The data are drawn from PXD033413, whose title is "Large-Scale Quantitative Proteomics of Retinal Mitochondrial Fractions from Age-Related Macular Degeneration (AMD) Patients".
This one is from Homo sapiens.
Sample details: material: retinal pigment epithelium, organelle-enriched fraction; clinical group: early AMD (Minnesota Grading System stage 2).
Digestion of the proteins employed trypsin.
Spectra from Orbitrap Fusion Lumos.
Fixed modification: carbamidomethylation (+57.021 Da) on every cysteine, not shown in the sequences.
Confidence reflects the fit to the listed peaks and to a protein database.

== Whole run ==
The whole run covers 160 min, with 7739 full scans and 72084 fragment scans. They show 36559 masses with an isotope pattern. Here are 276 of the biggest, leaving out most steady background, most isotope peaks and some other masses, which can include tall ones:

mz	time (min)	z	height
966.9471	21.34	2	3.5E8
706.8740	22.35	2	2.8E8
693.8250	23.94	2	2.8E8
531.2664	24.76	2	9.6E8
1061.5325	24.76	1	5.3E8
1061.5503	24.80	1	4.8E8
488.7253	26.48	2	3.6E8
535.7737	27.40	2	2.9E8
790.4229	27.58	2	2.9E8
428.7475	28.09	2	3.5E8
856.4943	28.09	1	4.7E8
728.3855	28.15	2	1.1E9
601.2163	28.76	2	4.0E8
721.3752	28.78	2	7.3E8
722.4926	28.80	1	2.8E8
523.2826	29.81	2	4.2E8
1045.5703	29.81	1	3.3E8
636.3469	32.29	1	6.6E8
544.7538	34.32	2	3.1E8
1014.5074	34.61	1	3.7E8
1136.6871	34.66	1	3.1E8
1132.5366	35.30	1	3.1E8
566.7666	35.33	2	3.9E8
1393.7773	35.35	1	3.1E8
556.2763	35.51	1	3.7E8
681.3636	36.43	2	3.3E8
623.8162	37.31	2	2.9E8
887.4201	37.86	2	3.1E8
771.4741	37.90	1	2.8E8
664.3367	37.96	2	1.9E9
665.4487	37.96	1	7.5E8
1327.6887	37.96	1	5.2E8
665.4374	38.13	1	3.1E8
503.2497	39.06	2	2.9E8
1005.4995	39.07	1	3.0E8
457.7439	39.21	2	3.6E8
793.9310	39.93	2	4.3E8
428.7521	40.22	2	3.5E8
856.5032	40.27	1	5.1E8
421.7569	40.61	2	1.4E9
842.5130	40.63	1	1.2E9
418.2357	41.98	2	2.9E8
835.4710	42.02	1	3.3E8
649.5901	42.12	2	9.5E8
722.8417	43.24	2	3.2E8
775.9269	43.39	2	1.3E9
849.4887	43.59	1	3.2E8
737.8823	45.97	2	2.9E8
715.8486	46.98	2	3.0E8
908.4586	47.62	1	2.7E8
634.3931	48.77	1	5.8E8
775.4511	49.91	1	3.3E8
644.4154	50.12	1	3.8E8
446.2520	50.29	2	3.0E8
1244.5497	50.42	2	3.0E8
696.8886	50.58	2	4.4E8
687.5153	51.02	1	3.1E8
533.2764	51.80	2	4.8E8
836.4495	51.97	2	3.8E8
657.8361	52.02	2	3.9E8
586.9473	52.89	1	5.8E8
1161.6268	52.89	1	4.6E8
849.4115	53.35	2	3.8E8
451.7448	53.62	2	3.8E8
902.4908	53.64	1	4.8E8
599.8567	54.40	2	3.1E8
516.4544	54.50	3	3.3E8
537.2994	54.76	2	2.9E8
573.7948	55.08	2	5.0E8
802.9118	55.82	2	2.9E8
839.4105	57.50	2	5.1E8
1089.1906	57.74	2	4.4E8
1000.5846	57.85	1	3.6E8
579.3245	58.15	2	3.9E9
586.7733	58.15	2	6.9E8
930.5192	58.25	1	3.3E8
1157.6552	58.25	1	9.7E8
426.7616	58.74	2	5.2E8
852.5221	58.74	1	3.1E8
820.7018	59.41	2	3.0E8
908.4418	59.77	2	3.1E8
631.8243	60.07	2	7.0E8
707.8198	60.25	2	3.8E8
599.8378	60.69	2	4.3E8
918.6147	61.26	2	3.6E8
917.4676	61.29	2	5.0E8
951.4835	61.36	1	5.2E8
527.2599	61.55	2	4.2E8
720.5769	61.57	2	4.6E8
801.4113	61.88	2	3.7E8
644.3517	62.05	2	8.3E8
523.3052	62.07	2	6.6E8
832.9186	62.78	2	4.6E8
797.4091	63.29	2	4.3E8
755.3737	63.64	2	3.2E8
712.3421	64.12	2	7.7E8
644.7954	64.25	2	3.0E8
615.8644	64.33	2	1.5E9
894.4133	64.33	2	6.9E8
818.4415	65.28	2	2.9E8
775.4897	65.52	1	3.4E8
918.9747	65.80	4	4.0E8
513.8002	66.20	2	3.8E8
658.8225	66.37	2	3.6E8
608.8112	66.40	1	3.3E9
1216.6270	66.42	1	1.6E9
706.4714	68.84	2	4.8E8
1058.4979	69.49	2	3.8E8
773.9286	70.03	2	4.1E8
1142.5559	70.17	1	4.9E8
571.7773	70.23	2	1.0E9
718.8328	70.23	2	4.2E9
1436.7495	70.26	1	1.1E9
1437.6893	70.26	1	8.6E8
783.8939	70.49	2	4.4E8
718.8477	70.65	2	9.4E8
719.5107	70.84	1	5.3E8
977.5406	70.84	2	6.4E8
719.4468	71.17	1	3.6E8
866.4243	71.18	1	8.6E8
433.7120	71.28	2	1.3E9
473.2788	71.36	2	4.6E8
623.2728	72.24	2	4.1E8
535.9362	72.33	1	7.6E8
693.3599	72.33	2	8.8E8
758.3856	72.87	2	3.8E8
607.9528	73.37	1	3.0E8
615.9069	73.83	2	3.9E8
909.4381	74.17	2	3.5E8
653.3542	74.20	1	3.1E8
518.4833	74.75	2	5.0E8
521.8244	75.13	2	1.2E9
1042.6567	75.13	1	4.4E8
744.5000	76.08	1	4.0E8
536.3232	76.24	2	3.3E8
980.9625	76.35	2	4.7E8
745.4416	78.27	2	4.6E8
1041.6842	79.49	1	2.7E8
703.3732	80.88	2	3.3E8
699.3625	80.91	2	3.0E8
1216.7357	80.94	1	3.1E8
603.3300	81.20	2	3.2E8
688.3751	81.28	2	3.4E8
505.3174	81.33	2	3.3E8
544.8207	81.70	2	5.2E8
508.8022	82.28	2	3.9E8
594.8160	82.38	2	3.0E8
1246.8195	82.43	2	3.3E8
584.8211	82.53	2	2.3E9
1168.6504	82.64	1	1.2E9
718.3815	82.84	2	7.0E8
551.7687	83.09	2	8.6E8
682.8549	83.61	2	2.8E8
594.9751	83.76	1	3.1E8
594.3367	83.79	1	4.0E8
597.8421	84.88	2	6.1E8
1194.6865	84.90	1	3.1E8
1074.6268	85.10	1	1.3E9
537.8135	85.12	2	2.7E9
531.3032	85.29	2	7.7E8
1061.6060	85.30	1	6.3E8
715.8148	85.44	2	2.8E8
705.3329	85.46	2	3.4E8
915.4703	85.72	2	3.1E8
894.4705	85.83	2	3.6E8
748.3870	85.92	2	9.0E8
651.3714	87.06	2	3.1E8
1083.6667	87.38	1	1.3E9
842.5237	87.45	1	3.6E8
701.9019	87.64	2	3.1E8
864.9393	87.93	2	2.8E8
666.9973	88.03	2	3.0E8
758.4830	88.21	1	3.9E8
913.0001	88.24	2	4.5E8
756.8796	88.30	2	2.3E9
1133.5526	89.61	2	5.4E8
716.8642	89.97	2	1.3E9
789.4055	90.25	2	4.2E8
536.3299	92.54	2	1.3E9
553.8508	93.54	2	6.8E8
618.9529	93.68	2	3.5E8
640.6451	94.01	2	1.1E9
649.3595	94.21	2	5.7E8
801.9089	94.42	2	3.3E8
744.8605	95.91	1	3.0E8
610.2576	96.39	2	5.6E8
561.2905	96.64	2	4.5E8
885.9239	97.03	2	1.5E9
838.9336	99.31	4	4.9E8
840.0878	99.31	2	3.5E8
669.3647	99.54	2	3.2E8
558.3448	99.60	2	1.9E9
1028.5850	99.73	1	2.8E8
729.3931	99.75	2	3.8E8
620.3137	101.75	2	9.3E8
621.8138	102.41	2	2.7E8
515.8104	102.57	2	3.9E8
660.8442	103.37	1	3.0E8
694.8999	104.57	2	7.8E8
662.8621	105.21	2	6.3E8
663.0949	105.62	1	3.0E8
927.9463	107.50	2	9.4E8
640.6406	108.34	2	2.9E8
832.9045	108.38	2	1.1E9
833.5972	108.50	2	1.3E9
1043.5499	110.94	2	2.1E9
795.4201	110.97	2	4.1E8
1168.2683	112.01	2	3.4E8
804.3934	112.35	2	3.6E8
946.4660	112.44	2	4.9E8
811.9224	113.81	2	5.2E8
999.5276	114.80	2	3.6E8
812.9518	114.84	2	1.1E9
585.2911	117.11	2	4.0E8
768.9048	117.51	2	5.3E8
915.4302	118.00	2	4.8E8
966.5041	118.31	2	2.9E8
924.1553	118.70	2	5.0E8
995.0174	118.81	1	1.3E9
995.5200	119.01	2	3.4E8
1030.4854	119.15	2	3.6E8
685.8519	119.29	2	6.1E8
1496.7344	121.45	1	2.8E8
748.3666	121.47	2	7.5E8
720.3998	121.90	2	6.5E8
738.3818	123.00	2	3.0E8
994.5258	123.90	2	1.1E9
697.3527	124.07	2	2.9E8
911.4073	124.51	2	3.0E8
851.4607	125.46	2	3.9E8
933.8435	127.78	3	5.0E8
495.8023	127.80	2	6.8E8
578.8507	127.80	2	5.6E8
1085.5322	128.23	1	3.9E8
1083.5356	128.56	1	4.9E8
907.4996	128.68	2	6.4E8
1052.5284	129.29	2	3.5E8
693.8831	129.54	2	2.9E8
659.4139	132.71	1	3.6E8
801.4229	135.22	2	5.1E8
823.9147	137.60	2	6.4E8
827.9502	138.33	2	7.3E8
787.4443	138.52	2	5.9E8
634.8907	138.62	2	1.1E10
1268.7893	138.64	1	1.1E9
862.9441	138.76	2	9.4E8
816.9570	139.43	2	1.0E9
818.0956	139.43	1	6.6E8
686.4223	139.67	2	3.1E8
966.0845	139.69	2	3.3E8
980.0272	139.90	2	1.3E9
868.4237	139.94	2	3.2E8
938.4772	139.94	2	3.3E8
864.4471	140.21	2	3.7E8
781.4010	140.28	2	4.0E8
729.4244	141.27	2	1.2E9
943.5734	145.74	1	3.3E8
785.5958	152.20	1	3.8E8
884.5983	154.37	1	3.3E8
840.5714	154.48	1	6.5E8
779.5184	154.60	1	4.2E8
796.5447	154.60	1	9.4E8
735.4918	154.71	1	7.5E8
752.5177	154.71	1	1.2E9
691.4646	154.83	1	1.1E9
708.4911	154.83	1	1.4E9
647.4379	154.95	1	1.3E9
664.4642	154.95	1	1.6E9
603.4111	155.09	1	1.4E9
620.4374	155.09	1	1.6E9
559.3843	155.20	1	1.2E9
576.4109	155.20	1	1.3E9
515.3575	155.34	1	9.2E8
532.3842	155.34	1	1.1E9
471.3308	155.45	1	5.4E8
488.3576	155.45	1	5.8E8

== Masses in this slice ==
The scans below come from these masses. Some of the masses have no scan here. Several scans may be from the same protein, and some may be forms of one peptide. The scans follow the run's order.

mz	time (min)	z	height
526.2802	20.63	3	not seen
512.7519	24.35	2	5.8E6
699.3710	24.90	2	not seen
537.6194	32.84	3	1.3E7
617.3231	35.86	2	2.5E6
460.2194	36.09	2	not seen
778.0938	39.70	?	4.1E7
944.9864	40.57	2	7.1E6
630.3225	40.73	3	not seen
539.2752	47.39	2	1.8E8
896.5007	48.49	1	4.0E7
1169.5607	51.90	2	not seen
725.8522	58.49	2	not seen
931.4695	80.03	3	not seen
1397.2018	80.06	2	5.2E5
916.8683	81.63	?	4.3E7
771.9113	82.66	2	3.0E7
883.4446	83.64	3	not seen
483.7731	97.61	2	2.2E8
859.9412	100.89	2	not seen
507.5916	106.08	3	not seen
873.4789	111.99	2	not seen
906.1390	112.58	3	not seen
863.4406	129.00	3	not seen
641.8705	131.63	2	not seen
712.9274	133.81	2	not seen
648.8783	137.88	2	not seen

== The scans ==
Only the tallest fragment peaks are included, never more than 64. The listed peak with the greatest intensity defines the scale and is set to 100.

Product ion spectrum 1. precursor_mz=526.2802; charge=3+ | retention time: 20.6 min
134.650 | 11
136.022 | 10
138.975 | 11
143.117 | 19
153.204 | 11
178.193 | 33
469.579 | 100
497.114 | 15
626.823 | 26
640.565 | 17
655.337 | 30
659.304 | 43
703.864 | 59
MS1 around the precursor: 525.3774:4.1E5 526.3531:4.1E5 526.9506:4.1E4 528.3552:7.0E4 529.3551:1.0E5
Peak annotations: 626.823: y11^2+, 655.337: y12^2+ +G, 703.864: y13^2+ +P, 469.579: y13^3+, 143.117: a2
Sequences that fit:
* AVPGGQRPDNAKPNR, uncertain
Source protein: Solute carrier family 38 member 10 (SLC38A10, Q9HBR0), if the peptide is right

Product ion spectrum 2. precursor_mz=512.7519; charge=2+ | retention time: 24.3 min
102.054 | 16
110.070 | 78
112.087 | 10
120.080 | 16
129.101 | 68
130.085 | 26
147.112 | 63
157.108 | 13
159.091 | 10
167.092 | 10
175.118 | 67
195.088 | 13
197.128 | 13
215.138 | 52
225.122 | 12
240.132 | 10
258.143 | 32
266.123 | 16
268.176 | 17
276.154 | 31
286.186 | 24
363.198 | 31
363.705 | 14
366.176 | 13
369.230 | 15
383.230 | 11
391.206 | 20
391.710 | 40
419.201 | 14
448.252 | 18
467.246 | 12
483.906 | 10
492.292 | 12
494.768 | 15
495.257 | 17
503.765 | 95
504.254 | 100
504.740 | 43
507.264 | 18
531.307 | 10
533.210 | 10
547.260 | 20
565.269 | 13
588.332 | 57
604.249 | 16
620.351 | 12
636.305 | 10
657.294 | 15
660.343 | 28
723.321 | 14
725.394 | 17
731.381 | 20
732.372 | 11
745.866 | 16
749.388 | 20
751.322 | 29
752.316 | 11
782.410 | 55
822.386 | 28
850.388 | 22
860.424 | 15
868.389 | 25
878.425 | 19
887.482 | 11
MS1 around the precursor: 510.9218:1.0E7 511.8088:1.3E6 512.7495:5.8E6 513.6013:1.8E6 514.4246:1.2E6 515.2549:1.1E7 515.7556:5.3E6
Peak annotations: 175.118: y1 +R, 492.292: y4 +AFV, 868.389: y7 +CSE, 533.210: b4, 604.249: b5 +A, 751.322: b6 +F, 850.388: b7 +V, 157.108: y1-18, 723.321: a6, 822.386: a7, 102.054: imm. E, 112.087: imm. R-17, 120.080: imm. F
Sequences that fit:
* RCSEAFVR, probable
Source protein: Carnitine O-palmitoyltransferase 2, mitochondrial (CPT2, P23786)

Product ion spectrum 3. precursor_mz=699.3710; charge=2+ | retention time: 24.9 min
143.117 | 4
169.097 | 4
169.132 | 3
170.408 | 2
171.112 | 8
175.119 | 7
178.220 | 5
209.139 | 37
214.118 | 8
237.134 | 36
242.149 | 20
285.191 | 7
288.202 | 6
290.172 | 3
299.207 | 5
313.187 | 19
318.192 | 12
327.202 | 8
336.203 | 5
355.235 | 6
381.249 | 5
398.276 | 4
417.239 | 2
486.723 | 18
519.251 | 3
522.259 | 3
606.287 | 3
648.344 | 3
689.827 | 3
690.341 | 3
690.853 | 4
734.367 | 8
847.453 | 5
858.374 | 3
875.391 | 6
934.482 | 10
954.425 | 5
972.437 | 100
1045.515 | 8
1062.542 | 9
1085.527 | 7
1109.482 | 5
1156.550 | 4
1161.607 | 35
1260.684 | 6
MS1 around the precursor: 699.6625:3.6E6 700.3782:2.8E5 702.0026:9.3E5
Peak annotations: 290.172: y2 +E[+14.0157]K, 734.367: y6, 847.453: y7 +I, 934.482: y8 +S, 1062.542: y9 +Q, 1161.607: y10 +V, 1260.684: y11 +V, 237.134: b2 +HV, 336.203: b3 +V, 1045.515: y9-17, 318.192: b3-18, 209.139: a2, 690.853: prec-17^2+, 327.202: int. VVQ
Sequences that fit:
* HVVQSISTQQE[+14.0157]K, favoured
* HVVQSISTQQEK[+14.0157], outside chance
Localization is not certain.
Source protein: ATP synthase peripheral stalk subunit b, mitochondrial (ATP5PB, P24539)

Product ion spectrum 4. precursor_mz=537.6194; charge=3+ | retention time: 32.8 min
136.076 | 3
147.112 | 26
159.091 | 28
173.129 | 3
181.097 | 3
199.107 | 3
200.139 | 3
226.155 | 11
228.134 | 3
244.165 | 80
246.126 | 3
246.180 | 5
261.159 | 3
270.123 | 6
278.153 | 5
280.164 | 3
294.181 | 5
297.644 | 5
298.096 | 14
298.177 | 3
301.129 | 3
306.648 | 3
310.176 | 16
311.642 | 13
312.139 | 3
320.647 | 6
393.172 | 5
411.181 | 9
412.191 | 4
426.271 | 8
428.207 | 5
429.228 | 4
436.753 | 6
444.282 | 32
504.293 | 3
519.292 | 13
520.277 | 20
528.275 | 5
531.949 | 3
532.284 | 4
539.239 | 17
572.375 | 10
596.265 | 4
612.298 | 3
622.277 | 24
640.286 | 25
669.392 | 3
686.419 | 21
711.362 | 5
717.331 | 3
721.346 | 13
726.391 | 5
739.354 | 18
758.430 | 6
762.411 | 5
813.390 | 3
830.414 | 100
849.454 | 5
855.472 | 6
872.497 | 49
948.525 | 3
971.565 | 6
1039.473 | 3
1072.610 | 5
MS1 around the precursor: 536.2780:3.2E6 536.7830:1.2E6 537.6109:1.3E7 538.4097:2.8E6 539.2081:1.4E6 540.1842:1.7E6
Peak annotations: 147.112: y1 +K, 246.180: y2 +V, 444.282: y4 +PT, 572.375: y5 +K, 686.419: y6 +N, 872.497: y7 +W, 436.753: y7^2+, 971.565: y8 +V, 1072.610: y9 +T, 298.096: b2 +HC, 411.181: b3 +L, 539.239: b4 +Q, 270.123: b4^2+, 640.286: b5 +T, 320.647: b5^2+, 739.354: b6 +V, 1039.473: b8 +WN, 426.271: y4-18, 669.392: y6-17, 855.472: y7-17, 393.172: b3-18, 622.277: b5-18, 311.642: b5-18^2+, 721.346: b6-18, 711.362: a6, 531.949: prec-17^3+, 181.097: int. PT-18, 199.107: int. PT, 226.155: int. KP, 280.164: int. PTV-18, 298.177: int. PTV, 301.129: int. WN, 159.091: imm. W, 532.284: prec-17^3+ iso1
Sequences that fit:
* HCLQTVWNKPTVK, secure
Source protein: Prosaposin (PSAP, P07602)

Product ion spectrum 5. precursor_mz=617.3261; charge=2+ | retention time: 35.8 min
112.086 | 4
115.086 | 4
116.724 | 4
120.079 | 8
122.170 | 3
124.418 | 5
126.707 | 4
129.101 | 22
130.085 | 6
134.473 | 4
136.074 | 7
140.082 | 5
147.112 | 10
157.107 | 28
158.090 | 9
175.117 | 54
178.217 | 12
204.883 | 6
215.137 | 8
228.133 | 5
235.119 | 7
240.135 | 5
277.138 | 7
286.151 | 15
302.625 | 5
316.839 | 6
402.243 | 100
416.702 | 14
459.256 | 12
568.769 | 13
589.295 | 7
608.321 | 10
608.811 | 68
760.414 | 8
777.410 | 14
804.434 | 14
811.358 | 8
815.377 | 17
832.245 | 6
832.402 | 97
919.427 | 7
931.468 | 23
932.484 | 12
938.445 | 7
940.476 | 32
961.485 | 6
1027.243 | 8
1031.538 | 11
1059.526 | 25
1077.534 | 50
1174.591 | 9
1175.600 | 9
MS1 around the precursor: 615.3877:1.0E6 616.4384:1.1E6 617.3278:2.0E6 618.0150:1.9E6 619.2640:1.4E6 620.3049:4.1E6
Peak annotations: 175.117: y1 +R, 402.243: y3 +VQ, 777.410: y6 +LFD, 940.476: y7 +Y, 1077.534: y8 +H, 832.402: b6, 416.702: b6^2+, 931.468: b7 +V, 1059.526: b8 +Q, 157.107: y1-18, 158.090: y1-17, 286.151: y2-17, 277.138: b2-17, 815.377: b6-17, 1031.538: a8, 608.321: prec-18^2+, 608.811: prec-17^2+, 228.133: int. VQ, 112.086: imm. R-17, 120.079: imm. F, 136.074: imm. Y
Sequences that fit:
* RHYLFDVQR, secure
Source protein: ATP synthase peripheral stalk subunit b, mitochondrial (ATP5PB, P24539)

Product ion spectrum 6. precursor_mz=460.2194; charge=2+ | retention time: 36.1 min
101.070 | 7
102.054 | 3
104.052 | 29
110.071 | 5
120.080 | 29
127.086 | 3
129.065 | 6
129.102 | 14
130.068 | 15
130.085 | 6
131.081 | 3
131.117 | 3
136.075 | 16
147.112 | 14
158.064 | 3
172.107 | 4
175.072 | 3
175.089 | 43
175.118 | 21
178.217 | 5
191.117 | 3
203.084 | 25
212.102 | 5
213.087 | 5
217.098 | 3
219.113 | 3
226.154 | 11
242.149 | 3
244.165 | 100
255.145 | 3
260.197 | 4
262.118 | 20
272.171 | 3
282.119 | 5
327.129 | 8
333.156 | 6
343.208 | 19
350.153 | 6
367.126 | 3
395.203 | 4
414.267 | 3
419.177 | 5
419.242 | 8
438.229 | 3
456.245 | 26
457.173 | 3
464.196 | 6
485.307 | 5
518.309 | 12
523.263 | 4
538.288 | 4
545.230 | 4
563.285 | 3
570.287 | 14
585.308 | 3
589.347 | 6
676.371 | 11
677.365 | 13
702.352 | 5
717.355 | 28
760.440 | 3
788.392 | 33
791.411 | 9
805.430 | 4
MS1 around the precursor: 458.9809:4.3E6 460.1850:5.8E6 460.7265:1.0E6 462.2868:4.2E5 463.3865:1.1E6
Peak annotations: 147.112: y1 +K, 244.165: y2 +P, 456.245: y4 +PD, 570.287: y5 +N, 717.355: y6 +F, 788.392: y7 +A, 203.084: b2 +MA, 350.153: b3 +F, 464.196: b4 +N, 129.102: y1-18, 130.085: y1-17, 226.154: y2-18, 438.229: y4-18, 175.089: a2, 191.117: int. AF-28, 212.102: int. NP, 213.087: int. PD, 219.113: int. AF, 262.118: int. FN, 327.129: int. NPD, 333.156: int. AFN, 104.052: imm. M, 120.080: imm. F
Sequences that fit:
* MAFNPDPK, secure
Source protein: Carnitine O-palmitoyltransferase 2, mitochondrial (CPT2, P23786)

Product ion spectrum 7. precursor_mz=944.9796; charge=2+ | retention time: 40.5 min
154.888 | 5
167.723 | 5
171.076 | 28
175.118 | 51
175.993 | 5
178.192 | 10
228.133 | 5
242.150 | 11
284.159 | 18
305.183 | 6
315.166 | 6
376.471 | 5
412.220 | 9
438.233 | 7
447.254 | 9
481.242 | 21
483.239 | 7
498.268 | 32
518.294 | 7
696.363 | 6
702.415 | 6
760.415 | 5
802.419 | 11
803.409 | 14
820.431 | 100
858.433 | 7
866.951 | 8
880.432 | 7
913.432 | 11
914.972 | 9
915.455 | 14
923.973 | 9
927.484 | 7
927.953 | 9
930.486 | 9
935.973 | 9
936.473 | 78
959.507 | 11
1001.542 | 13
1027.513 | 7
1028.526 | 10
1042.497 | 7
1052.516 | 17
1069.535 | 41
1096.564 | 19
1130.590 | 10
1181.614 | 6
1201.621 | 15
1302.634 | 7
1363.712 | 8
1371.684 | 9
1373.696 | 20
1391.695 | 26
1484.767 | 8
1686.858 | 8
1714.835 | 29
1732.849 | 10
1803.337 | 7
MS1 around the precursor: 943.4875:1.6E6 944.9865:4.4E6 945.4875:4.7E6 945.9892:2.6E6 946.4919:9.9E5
Peak annotations: 175.118: y1 +R, 498.268: y4 +PPE, 820.431: y8, 228.133: b2 +LN, 315.166: b3 +S, 913.432: b7, 1069.535: b8 +R, 1391.695: b12, 696.363: b12^2+, 1714.835: b15 +PPE, 481.242: y4-17, 802.419: y8-18, 803.409: y8-17, 959.507: y9-17, 1096.564: y10-17, 1371.684: y12-17, 483.239: b4-18, 1052.516: b8-17, 1302.634: b11-18, 1373.696: b12-18, 1686.858: a15, 935.973: prec-18^2+, 936.473: prec-17^2+
Sequences that fit:
* LNSWFQHRPPGAPPER, probable
Source protein: Mannosyl-oligosaccharide glucosidase (MOGS, Q13724)

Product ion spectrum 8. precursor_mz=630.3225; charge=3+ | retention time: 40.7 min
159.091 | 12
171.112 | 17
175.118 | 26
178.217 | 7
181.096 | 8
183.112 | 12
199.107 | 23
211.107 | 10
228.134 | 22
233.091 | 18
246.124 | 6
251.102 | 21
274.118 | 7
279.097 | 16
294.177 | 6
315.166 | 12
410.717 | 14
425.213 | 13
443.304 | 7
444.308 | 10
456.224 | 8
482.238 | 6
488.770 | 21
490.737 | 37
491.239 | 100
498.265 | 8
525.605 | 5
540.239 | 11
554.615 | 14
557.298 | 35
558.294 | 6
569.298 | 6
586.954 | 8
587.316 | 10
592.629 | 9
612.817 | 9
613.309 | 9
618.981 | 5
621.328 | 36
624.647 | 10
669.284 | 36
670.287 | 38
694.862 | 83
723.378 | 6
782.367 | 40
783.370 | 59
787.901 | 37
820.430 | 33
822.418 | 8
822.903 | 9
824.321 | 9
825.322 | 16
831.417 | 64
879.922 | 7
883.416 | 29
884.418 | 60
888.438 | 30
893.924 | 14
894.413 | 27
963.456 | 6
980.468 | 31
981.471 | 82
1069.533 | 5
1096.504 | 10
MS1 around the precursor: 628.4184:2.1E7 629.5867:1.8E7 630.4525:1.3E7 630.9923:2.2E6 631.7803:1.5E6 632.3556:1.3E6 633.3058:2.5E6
Same neutral mass as scan 7, at another charge and at about the same time. The peaks in common include scan 7's b2, b3, b8, y1, y4 and y8.
Peak annotations: 175.118: y1 +R, 498.265: y4 +PPE, 569.298: y5 +A, 723.378: y7 +PG, 820.430: y8 +P, 410.717: y8^2+, 488.770: y9^2+ +R, 557.298: y10^2+ +H, 621.328: y11^2+ +Q, 694.862: y12^2+ +F, 787.901: y13^2+ +W, 525.605: y13^3+, 831.417: y14^2+ +S, 554.615: y14^3+, 888.438: y15^2+ +N, 592.629: y15^3+, 228.134: b2 +LN, 315.166: b3 +S, 1069.533: b8, 612.817: y11-17^2+, 822.418: y14-18^2+, 822.903: y14-17^2+, 879.922: y15-17^2+, 211.107: b2-17, 624.647: prec-17^3+, 159.091: imm. W
Sequences that fit:
* LNSWFQHRPPGAPPER, secure
Source protein: Mannosyl-oligosaccharide glucosidase (MOGS, Q13724)

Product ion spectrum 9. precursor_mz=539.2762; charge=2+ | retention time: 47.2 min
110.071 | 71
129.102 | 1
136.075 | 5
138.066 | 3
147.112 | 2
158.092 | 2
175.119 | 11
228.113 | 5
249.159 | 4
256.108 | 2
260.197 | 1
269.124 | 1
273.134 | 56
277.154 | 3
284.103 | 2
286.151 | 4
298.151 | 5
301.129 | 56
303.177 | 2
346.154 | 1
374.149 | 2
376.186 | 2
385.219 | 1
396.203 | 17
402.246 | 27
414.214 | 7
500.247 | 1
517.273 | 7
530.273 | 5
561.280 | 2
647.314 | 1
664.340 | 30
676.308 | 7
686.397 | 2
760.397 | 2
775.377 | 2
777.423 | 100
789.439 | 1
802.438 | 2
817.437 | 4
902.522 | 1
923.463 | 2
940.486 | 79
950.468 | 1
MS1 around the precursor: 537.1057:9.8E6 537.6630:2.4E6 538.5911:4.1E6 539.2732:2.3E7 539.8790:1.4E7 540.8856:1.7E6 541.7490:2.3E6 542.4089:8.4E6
Relative to scan 5, the neutral mass is about 156.10 Da lighter. Shared peaks include scan 5's y1, y3, y6 and y7. Moved by the same mass: scan 5's b6 to 676.308 (b5 here), b7 to 775.377 (b6 here).
Peak annotations: 175.119: y1 +R, 303.177: y2 +Q, 402.246: y3 +V, 517.273: y4 +D, 664.340: y5 +F, 777.423: y6 +L, 940.486: y7 +Y, 301.129: b2 +HY, 414.214: b3 +L, 561.280: b4 +F, 676.308: b5 +D, 775.377: b6 +V, 158.092: y1-17, 286.151: y2-17, 385.219: y3-17, 500.247: y4-17, 647.314: y5-17, 760.397: y6-17, 923.463: y7-17, 396.203: b3-18, 273.134: a2, 530.273: prec-18^2+, 249.159: int. YL-28, 277.154: int. YL, 376.186: int. LFD, 110.071: imm. H, 136.075: imm. Y
Sequences that fit:
* HYLFDVQR, secure
Source protein: ATP synthase peripheral stalk subunit b, mitochondrial (ATP5PB, P24539)

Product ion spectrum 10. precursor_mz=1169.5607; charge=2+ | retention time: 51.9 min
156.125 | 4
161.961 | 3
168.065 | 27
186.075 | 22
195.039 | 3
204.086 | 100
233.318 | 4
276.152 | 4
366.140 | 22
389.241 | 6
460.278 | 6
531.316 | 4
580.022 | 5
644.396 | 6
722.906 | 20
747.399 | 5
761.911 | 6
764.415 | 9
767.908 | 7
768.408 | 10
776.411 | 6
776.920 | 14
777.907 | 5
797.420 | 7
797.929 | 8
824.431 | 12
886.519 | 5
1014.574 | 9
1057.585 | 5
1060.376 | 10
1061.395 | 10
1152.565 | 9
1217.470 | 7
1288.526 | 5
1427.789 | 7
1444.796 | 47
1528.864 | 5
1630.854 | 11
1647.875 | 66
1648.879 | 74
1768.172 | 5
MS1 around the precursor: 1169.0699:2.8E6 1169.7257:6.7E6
Peak annotations: 276.152: y2 +EK, 389.241: y3 +L, 460.278: y4 +A, 531.316: y5 +A, 644.396: y6 +L, 886.519: y8 +EI, 1014.574: y9 +Q, 168.065: oxonium HexNAc-2H2O, 186.075: oxonium HexNAc-H2O, 204.086: oxonium HexNAc, 366.140: oxonium HexHexNAc, 722.906: Y0^2+, 824.431: Y1^2+, 1444.796: Y0, 1647.875: Y1, 1648.879: Y1 iso1
Sequences that fit:
* N[+892.3172]STKQEILAALEK via the M+1 peak, probable
Source protein: Prosaposin (PSAP, P07602)

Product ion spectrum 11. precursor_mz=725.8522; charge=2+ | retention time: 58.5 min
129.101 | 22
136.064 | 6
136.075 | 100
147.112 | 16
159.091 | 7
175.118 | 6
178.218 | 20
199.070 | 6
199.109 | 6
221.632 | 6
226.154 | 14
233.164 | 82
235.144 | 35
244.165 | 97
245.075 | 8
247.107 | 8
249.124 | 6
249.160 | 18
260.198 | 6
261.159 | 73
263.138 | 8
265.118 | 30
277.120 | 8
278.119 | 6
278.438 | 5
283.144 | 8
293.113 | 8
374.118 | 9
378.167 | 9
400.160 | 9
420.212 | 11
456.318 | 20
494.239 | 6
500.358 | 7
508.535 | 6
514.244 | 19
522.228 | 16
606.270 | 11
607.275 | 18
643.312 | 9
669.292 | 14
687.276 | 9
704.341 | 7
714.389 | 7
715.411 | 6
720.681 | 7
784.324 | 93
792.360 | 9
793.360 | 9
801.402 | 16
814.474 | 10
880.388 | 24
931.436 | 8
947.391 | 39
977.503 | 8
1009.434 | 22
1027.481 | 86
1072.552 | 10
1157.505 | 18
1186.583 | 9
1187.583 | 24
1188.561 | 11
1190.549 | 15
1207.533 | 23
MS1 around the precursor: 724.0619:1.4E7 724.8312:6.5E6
Peak annotations: 147.112: y1 +K, 244.165: y2 +P, 643.312: y5 +HFD, 1027.481: y9, 514.244: y9^2+, 1190.549: y10 +Y, 261.159: b2 +LF, 1207.533: b10, 129.101: y1-18, 226.154: y2-18, 233.164: a2, 400.160: int. HFD, 522.228: int. PESAH, 669.292: int. PESAHF, 136.075: imm. Y
Sequences that fit:
* LFYPESAHFDPK, secure
Source protein: CMP-N-acetylneuraminate-beta-galactosamide-alpha-2,3-sialyltransferase 4 (ST3GAL4, Q11206)

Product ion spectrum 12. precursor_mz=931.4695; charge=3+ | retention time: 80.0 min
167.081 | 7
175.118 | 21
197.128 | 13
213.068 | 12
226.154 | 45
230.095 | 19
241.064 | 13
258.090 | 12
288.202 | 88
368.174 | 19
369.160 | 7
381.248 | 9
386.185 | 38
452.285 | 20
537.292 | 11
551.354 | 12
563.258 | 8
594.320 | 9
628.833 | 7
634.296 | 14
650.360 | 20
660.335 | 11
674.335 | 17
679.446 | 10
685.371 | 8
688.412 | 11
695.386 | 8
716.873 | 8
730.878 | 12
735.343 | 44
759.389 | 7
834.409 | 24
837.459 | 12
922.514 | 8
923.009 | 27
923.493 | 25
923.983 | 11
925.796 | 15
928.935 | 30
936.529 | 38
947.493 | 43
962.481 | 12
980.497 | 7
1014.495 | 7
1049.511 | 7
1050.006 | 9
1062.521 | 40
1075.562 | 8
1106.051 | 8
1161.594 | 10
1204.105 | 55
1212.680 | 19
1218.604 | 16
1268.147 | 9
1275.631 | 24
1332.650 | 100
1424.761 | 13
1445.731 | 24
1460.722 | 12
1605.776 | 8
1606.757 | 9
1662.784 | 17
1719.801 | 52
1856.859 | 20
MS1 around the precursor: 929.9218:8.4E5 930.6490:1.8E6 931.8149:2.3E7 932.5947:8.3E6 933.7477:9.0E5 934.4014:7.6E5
Peak annotations: 175.118: y1 +R, 288.202: y2 +I, 563.258: y4 +CD, 634.296: y5 +A, 735.343: y6 +T, 368.174: y6^2+, 834.409: y7 +V, 947.493: y8 +L, 1062.521: y9 +D, 1161.594: y10 +V, 1218.604: y11 +G, 1275.631: y12 +G, 1332.650: y13 +G, 1445.731: y14 +I, 1605.776: y15 +C, 1662.784: y16 +G, 1719.801: y17 +G, 1856.859: y18 +H, 928.935: y18^2+, 1049.511: y21^2+ +AAV, 1106.051: y22^2+ +I, 1204.105: y24^2+ +PV, 1268.147: y25^2+ +K, 258.090: b2 +CP, 386.185: b3 +K, 695.386: b6 +PVI, 837.459: b8 +AA, 936.529: b9 +V, 537.292: b10^2+ +H, 594.320: b12^2+ +GG, 674.335: b13^2+ +C, 1460.722: b14 +I, 730.878: b14^2+, 759.389: b15^2+ +G, 369.160: b3-17, 230.095: a2, 925.796: prec-17^3+, 197.128: int. PV, 226.154: int. PK, 381.248: int. PVIA, 452.285: int. PVIAA, 551.354: int. PVIAAV, 1050.006: y21^2+ iso1
Sequences that fit:
* CPKPVIAAVHGGCIGGGVDLVTACDIR, secure
Source protein: Delta(3,5)-Delta(2,4)-dienoyl-CoA isomerase, mitochondrial (ECH1, Q13011)

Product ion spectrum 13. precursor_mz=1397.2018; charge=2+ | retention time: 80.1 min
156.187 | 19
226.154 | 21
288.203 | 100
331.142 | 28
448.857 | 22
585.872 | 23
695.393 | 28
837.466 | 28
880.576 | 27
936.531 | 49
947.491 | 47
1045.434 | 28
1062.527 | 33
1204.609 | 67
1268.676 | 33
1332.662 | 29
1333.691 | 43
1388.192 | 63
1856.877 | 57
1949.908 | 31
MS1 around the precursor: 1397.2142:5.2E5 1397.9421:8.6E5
Peak annotations: 288.203: y2 +IR, 947.491: y8, 1062.527: y9 +D, 1332.662: y13, 1856.877: y18, 695.393: b6, 837.466: b8 +AA, 936.531: b9 +V, 1388.192: prec-17^2+, 226.154: int. PK, 331.142: int. GCI
Sequences that fit:
* CPKPVIAAVHGGCIGGGVDLVTACDIR via the M+1 peak, probable
Source protein: Delta(3,5)-Delta(2,4)-dienoyl-CoA isomerase, mitochondrial (ECH1, Q13011)

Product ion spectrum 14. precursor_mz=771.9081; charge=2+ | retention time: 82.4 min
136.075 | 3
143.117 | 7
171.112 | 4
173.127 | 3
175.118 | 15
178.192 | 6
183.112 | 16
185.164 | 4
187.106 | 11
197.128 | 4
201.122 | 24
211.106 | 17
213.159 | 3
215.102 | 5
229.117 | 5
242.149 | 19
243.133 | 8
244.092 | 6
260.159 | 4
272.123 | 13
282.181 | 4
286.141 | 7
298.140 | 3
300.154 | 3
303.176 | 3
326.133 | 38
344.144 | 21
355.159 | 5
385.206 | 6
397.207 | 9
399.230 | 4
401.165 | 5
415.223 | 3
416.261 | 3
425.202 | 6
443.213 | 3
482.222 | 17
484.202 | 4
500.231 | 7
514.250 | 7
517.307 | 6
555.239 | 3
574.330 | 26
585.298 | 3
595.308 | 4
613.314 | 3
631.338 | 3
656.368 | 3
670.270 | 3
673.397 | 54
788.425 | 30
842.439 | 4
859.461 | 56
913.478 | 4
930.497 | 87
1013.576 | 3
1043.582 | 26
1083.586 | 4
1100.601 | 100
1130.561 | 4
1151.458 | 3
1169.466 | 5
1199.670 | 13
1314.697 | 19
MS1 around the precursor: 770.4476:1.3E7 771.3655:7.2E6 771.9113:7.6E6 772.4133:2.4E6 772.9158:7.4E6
Peak annotations: 175.118: y1 +R, 303.176: y2 +Q, 416.261: y3 +L, 517.307: y4 +T, 574.330: y5 +G, 673.397: y6 +V, 788.425: y7 +D, 859.461: y8 +A, 930.497: y9 +A, 1043.582: y10 +L, 1100.601: y11 +G, 1199.670: y12 +V, 1314.697: y13 +D, 229.117: b2 +EV, 344.144: b3 +D, 443.213: b4 +V, 500.231: b5 +G, 613.314: b6 +L, 399.230: y3-17, 656.368: y6-17, 842.439: y8-17, 913.478: y9-17, 211.106: b2-18, 326.133: b3-18, 425.202: b4-18, 482.222: b5-18, 595.308: b6-18, 201.122: a2, 143.117: int. GL-28, 171.112: int. GL, 187.106: int. VD-28, 215.102: int. VD, 242.149: int. LQ, 272.123: int. DVG, 286.141: int. ADV, 385.206: int. DVGL
Sequences that fit:
* EVDVGLAADVGTLQR, secure
Source protein: Delta(3,5)-Delta(2,4)-dienoyl-CoA isomerase, mitochondrial (ECH1, Q13011)

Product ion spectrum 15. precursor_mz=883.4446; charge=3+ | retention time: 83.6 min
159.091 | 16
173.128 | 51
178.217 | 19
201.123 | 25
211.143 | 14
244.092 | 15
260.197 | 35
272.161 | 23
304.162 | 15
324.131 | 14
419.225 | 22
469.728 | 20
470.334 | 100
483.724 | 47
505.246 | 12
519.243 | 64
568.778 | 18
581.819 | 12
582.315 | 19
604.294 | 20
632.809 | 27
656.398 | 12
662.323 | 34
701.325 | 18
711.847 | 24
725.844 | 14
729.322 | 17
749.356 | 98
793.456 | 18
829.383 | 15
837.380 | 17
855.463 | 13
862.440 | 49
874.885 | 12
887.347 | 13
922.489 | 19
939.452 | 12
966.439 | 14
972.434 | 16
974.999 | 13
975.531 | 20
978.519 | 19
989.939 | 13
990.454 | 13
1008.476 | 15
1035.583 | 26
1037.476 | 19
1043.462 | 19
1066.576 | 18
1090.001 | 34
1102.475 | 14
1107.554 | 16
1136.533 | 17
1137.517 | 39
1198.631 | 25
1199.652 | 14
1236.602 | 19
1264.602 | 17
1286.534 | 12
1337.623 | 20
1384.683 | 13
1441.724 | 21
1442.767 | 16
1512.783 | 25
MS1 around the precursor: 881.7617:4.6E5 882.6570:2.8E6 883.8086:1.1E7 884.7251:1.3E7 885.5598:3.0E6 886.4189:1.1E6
Peak annotations: 260.197: y2 +LK, 470.334: y4 +PL, 656.398: y6 +AD, 793.456: y7 +H, 922.489: y8 +E, 1035.583: y9 +L, 1198.631: y10 +Y, 1512.783: y13 +AGW, 1107.554: y20^2+, 201.123: b2 +TV, 272.161: b3 +A, 701.325: b6 +YHE, 829.383: b8 +AG, 966.439: b9 +H, 483.724: b9^2+, 1037.476: b10 +A, 519.243: b10^2+, 1136.533: b11 +V, 568.778: b11^2+, 604.294: b12^2+ +A, 1264.602: b13 +G, 632.809: b13^2+, 725.844: b14^2+ +W, 1090.001: b20^2+, 173.128: a2, 1236.602: a13, 211.143: int. PL, 324.131: int. HAD, 159.091: imm. W
Sequences that fit:
* TVAYHEAGHAVAGWYLEHADPLLK, secure
Source protein: Mitochondrial inner membrane m-AAA protease component AFG3L2 (AFG3L2, Q9Y4W6)

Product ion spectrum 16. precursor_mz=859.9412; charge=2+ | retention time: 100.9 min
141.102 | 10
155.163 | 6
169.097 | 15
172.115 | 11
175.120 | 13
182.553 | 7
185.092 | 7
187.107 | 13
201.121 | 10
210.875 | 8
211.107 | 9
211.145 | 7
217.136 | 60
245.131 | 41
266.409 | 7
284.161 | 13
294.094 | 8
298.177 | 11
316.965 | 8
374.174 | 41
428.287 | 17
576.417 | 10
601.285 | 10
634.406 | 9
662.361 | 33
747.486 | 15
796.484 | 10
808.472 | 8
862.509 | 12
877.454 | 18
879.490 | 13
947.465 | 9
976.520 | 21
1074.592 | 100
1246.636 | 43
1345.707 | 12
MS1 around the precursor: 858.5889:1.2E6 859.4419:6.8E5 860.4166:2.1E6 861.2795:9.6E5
Peak annotations: 634.406: y5, 747.486: y6 +L, 862.509: y7 +D, 1074.592: y9 +PD, 1246.636: y11 +GD, 1345.707: y12 +V, 245.131: b2 +ML, 374.174: b3 +E, 217.136: a2
Sequences that fit:
* MLEVGDPDDLAFLRK, secure
Source protein: Mannosyl-oligosaccharide glucosidase (MOGS, Q13724)

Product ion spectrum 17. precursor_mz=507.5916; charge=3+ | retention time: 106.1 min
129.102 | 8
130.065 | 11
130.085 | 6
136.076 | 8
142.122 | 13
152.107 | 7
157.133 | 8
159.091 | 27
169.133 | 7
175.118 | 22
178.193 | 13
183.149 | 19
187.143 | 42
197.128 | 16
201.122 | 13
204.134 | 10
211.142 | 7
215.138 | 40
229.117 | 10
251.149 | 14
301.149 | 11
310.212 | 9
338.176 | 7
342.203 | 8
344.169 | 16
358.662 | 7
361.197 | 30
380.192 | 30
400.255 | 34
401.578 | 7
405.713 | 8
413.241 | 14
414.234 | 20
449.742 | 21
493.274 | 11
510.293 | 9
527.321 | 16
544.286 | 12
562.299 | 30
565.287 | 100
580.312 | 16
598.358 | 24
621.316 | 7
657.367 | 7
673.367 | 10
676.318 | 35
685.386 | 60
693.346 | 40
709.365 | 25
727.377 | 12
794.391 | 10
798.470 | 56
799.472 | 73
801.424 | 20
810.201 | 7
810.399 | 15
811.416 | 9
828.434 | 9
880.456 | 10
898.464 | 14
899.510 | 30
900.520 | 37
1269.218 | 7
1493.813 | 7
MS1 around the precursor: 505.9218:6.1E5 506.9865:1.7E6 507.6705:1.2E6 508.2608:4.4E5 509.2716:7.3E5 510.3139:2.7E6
Peak annotations: 175.118: y1 +R, 361.197: y2 +W, 565.287: y4 +GF, 693.346: y5 +Q, 794.391: y6 +T, 380.192: b3 +ELH, 493.274: b4 +L, 580.312: b5 +S, 727.377: b6 +F, 828.434: b7 +T, 344.169: y2-17, 676.318: y5-17, 562.299: b5-18, 709.365: b6-18, 405.713: b7-18^2+, 215.138: a2, 159.091: imm. W
Sequences that fit:
* ELHLSFTQGFWR, secure
Source protein: GPI-anchor transamidase component PIGT (PIGT, Q969N2)

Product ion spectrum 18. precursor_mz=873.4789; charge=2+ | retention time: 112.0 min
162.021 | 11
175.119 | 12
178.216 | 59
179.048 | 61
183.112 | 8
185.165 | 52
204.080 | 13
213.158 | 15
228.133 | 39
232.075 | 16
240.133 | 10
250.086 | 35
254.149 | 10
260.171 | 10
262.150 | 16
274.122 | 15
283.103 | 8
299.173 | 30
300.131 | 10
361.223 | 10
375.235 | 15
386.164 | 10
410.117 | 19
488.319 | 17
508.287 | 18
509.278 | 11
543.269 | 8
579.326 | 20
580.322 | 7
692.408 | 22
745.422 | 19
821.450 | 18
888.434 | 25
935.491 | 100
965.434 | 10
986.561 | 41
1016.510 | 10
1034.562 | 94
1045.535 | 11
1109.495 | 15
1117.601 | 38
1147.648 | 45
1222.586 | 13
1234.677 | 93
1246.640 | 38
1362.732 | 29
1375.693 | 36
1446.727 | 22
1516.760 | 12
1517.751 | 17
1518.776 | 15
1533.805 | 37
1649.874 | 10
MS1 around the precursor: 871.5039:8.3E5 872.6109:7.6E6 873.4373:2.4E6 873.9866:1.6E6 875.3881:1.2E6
Peak annotations: 260.171: y2 +AR[+14.0157], 361.223: y3 +T, 508.287: y4 +F, 579.326: y5 +A, 692.408: y6 +L, 821.450: y7 +E, 935.491: y8 +N, 1034.562: y9 +V, 1147.648: y10 +L, 1234.677: y11 +S, 1362.732: y12 +Q, 1533.805: y14 +GN, 213.158: b2 +VI, 509.278: y9-17^2+, 1516.760: y14-17, 185.165: a2, 300.131: int. GNQ, 1517.751: y14-17 iso1
Sequences that fit:
* VIGNQSLVNELAFTAR[+14.0157], favoured
Source protein: Delta(3,5)-Delta(2,4)-dienoyl-CoA isomerase, mitochondrial (ECH1, Q13011), if the peptide is right

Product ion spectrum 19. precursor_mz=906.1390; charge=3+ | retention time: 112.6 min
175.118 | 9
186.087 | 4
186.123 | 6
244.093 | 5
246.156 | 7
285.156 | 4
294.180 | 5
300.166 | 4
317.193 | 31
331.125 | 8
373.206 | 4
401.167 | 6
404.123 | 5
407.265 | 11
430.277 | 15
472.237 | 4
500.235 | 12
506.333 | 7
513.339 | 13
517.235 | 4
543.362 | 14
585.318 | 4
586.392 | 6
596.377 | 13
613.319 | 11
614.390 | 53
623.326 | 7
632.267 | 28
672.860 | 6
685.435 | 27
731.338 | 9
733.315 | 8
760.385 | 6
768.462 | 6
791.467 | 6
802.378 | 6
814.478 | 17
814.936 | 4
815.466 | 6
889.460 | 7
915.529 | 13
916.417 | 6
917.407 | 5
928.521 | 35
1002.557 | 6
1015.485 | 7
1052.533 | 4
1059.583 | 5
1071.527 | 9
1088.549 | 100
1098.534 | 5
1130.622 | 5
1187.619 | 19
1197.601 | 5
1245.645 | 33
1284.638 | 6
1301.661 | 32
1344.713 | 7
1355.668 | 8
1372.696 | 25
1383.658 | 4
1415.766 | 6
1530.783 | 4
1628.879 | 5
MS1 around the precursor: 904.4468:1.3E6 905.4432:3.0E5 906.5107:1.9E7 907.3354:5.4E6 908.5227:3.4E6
Peak annotations: 175.118: y1 +R, 246.156: y2 +A, 317.193: y3 +A, 430.277: y4 +I, 543.362: y5 +L, 685.435: y7 +AA, 814.478: y8 +E, 928.521: y9 +N, 1088.549: y10 +C, 1187.619: y11 +V, 1301.661: y12 +N, 1372.696: y13 +A, 513.339: b5, 614.390: b6 +T, 768.462: b8 +PG, 915.529: b9 +F, 1002.557: b10 +S, 1059.583: b11 +G, 1130.622: b12 +A, 1245.645: b13 +D, 623.326: b13^2+, 1344.713: b14 +V, 672.860: b14^2+, 814.936: b17^2+ +ANV, 300.166: y3-17, 1071.527: y10-17, 1284.638: y12-17, 1355.668: y13-17, 596.377: b6-18, 586.392: a6, 186.087: int. AN, 244.093: int. NE, 285.156: int. VAN, 331.125: int. SGAD, 373.206: int. ASLT, 404.123: int. CNE
Sequences that fit:
* KLASLTPGFSGADVANVCNEAALIAAR, secure
Source protein: Mitochondrial inner membrane m-AAA protease component AFG3L2 (AFG3L2, Q9Y4W6)

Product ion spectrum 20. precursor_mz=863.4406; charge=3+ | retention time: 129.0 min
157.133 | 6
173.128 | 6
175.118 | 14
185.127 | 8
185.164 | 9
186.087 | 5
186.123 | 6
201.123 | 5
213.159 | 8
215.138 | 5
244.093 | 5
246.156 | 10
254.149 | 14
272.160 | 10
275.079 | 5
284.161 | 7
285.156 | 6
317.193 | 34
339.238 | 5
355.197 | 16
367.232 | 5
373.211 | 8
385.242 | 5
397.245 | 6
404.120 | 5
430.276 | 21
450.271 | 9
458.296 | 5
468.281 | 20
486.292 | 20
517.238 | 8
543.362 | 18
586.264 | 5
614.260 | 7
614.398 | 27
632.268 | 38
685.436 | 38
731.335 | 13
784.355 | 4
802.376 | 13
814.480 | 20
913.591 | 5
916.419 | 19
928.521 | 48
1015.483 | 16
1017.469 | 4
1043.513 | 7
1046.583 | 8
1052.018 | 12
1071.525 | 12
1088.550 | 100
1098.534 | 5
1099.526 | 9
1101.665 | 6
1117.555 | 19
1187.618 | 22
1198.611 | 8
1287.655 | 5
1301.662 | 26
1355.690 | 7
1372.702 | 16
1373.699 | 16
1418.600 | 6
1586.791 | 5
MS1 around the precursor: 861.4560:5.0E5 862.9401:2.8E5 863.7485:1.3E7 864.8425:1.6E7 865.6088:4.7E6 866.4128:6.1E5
Compared with scan 19, the neutral mass is about 128.10 Da lighter. Shared peaks include scan 19's y5, y7, y8, y9, y10, y11, y12 and y13. Moved by the same mass: that scan's b5 to 385.242 (b4 here), b6 to 486.292 (b5 here), b13 to 1117.555 (b12 here).
Peak annotations: 175.118: y1 +R, 246.156: y2 +A, 317.193: y3 +A, 430.276: y4 +I, 543.362: y5 +L, 614.398: y6 +A, 685.436: y7 +A, 814.480: y8 +E, 928.521: y9 +N, 1088.550: y10 +C, 1187.618: y11 +V, 1301.662: y12 +N, 1372.702: y13 +A, 1586.791: y15 +DV, 1052.018: y21^2+, 185.127: b2 +LA, 272.160: b3 +S, 385.242: b4 +L, 486.292: b5 +T, 1117.555: b12, 1287.655: b14 +VA, 1071.525: y10-17, 1043.513: y21-17^2+, 254.149: b3-18, 367.232: b4-18, 468.281: b5-18, 1198.611: b13-18, 157.133: a2, 458.296: a5, 173.128: int. SL-28, 186.087: int. AN, 201.123: int. SL, 215.138: int. LT, 244.093: int. NE, 275.079: int. CN, 285.156: int. VAN, 404.120: int. CNE, 517.238: int. PGFSGA, 1373.699: y13 iso1
Sequences that fit:
* LASLTPGFSGADVANVCNEAALIAAR, secure
Source protein: Mitochondrial inner membrane m-AAA protease component AFG3L2 (AFG3L2, Q9Y4W6)

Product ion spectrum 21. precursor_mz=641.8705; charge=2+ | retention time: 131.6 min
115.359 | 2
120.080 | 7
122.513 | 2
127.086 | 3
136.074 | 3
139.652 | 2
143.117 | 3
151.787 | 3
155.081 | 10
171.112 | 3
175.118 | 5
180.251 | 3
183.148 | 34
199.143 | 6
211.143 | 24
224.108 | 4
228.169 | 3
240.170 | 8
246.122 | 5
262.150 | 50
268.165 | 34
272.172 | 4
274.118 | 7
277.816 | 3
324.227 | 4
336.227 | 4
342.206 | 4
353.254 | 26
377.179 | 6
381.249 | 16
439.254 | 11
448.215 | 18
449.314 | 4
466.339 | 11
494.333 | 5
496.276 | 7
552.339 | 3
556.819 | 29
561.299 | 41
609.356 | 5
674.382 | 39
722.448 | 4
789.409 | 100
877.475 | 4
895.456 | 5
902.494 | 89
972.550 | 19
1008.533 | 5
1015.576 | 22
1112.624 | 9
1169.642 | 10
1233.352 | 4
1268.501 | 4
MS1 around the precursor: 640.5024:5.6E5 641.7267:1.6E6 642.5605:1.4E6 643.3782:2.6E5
Peak annotations: 175.118: y1 +R, 262.150: y2 +S, 377.179: y3 +D, 448.215: y4 +A, 561.299: y5 +L, 674.382: y6 +I, 789.409: y7 +D, 902.494: y8 +L, 1015.576: y9 +L, 1112.624: y10 +P, 556.819: y10^2+, 1169.642: y11 +G, 171.112: b2 +LG, 268.165: b3 +P, 381.249: b4 +L, 494.333: b5 +L, 609.356: b6 +D, 722.448: b7 +I, 143.117: a2, 240.170: a3, 353.254: a4, 466.339: a5, 127.086: int. GP-28, 155.081: int. GP, 183.148: int. PL-28, 211.143: int. PL, 324.227: int. PLL, 439.254: int. PLLD, 552.339: int. PLLDI
Sequences that fit:
* LGPLLDILADSR, secure
Source protein: Mannosyl-oligosaccharide glucosidase (MOGS, Q13724)

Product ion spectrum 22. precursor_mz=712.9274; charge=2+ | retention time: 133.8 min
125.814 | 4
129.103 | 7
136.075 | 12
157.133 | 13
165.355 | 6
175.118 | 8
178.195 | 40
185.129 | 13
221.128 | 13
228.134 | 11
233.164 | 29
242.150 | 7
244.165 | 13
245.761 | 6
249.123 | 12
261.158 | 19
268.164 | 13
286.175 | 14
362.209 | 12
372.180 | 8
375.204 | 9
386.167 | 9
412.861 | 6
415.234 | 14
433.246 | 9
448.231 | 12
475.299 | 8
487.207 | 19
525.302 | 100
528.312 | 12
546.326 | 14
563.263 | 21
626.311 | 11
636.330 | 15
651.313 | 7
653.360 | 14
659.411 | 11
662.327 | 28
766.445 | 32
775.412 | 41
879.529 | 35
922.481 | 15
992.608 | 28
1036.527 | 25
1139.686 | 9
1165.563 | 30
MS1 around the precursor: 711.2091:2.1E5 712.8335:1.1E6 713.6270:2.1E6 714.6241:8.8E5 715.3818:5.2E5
Peak annotations: 244.165: y2 +PK, 525.302: y5 +PPS, 653.360: y6 +Q, 766.445: y7 +L, 879.529: y8 +L, 992.608: y9 +L, 1139.686: y10 +F, 185.129: b2 +AL, 286.175: b3 +T, 433.246: b4 +F, 546.326: b5 +L, 659.411: b6 +L, 129.103: y1-18, 636.330: y6-17, 268.164: b3-18, 415.234: b4-18, 528.312: b5-18, 157.133: a2, 221.128: int. TF-28, 242.150: int. LQ, 249.123: int. TF, 362.209: int. LTF
Sequences that fit:
* ALTFLLLQPPSPK, secure
Source protein: WD repeat-containing protein 7 (WDR7, Q9Y4E6)
Further peaks fit a co-eluting peptide: LFENFLVDICR [z=2] - 175.118: y1, 261.158: b2, 448.231: y3, 563.263: y4, 651.313: b5, 662.327: y5, 775.412: y6, 922.481: y7, 1036.527: y8, 1165.563: y9

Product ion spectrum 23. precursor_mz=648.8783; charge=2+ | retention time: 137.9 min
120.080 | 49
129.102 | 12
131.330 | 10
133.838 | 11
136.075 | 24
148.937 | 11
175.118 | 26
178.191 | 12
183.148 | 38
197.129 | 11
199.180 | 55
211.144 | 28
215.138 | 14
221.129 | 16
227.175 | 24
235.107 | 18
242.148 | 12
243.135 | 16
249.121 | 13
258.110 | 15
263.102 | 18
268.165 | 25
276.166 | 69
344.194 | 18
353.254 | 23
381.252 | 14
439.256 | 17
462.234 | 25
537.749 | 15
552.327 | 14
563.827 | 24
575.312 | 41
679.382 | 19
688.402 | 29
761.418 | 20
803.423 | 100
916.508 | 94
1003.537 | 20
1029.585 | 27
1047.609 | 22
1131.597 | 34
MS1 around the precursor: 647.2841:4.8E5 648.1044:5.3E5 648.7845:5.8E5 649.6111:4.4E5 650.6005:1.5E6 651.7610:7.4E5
Against scan 21, the neutral mass is about 14.02 Da heavier. The peaks in common include scan 21's b3 and b4. Shifted by that mass: scan 21's y2 to 276.166, y4 to 462.234, y5 to 575.312, y6 to 688.402, y7 to 803.423.
Peak annotations: 276.166: y2 +SR[+14.0157], 462.234: y4 +AD, 575.312: y5 +L, 688.402: y6 +I, 803.423: y7 +D, 916.508: y8 +L, 1029.585: y9 +L, 563.827: y10^2+ +P, 268.165: b3 +LGP, 381.252: b4 +L, 353.254: a4, 183.148: int. PL-28, 199.180: int. LL-28, 211.144: int. PL, 227.175: int. LL, 439.256: int. PLLD
Sequences that fit:
* LGPLLDILADSR[+14.0157], uncertain
* LGPLLDILAD[+14.0157]SR, outside chance
Localization is not certain.
Source protein: Mannosyl-oligosaccharide glucosidase (MOGS, Q13724), if the peptide is right

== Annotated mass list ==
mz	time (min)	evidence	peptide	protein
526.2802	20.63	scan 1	AVPGGQRPDNAKPNR (uncertain)	SLC38A10, if the peptide is right
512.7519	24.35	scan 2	RCSEAFVR	CPT2
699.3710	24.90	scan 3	HVVQSISTQQE[+14.0157]K (site uncertain)	ATP5PB
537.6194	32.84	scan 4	HCLQTVWNKPTVK	PSAP
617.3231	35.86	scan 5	RHYLFDVQR	ATP5PB
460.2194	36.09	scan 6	MAFNPDPK	CPT2
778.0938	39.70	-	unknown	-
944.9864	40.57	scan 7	LNSWFQHRPPGAPPER	MOGS
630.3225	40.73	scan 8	LNSWFQHRPPGAPPER	MOGS
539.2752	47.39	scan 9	HYLFDVQR	ATP5PB
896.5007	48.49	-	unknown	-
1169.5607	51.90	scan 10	N[+892.3172]STKQEILAALEK via the M+1 peak	PSAP
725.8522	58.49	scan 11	LFYPESAHFDPK	ST3GAL4
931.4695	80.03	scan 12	CPKPVIAAVHGGCIGGGVDLVTACDIR	ECH1
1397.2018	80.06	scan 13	CPKPVIAAVHGGCIGGGVDLVTACDIR via the M+1 peak	ECH1
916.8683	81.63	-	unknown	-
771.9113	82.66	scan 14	EVDVGLAADVGTLQR	ECH1
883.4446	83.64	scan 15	TVAYHEAGHAVAGWYLEHADPLLK	AFG3L2
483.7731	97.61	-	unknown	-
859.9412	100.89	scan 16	MLEVGDPDDLAFLRK	MOGS
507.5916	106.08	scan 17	ELHLSFTQGFWR	PIGT
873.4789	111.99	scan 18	VIGNQSLVNELAFTAR[+14.0157] (uncertain)	ECH1, if the peptide is right
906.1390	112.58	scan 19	KLASLTPGFSGADVANVCNEAALIAAR	AFG3L2
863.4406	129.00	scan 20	LASLTPGFSGADVANVCNEAALIAAR	AFG3L2
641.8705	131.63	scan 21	LGPLLDILADSR	MOGS
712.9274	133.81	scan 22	ALTFLLLQPPSPK	WDR7
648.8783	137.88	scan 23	LGPLLDILADSR[+14.0157] (uncertain)	MOGS, if the peptide is right

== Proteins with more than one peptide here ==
- Scans 2 and 6: 2 peptides of Carnitine O-palmitoyltransferase 2, mitochondrial (CPT2, P23786). These scans cover residues 135-142 and 511-518 of its 658 residues.
- Scans 3, 5 and 9: 3 peptides of ATP synthase peripheral stalk subunit b, mitochondrial (ATP5PB, P24539). These scans cover residues 163-171 and 222-233 of its 256 residues.
- Scans 4 and 10: 2 peptides of Prosaposin (PSAP, P07602). These scans cover residues 47-59 and 426-438 of its 524 residues.
- Scans 7, 8, 16 and 21: 3 peptides of Mannosyl-oligosaccharide glucosidase (MOGS, Q13724). These scans cover residues 281-296, 522-536 and 709-720 of its 837 residues. Scan 23 may belong here too.
- Scans 12, 13 and 14: 2 peptides of Delta(3,5)-Delta(2,4)-dienoyl-CoA isomerase, mitochondrial (ECH1, Q13011). These scans cover residues 159-185 and 197-211 of its 328 residues. Scan 18 may belong here too.
- Scans 15, 19 and 20: 3 peptides of Mitochondrial inner membrane m-AAA protease component AFG3L2 (AFG3L2, Q9Y4W6). These scans cover residues 508-534 and 570-593 of its 797 residues.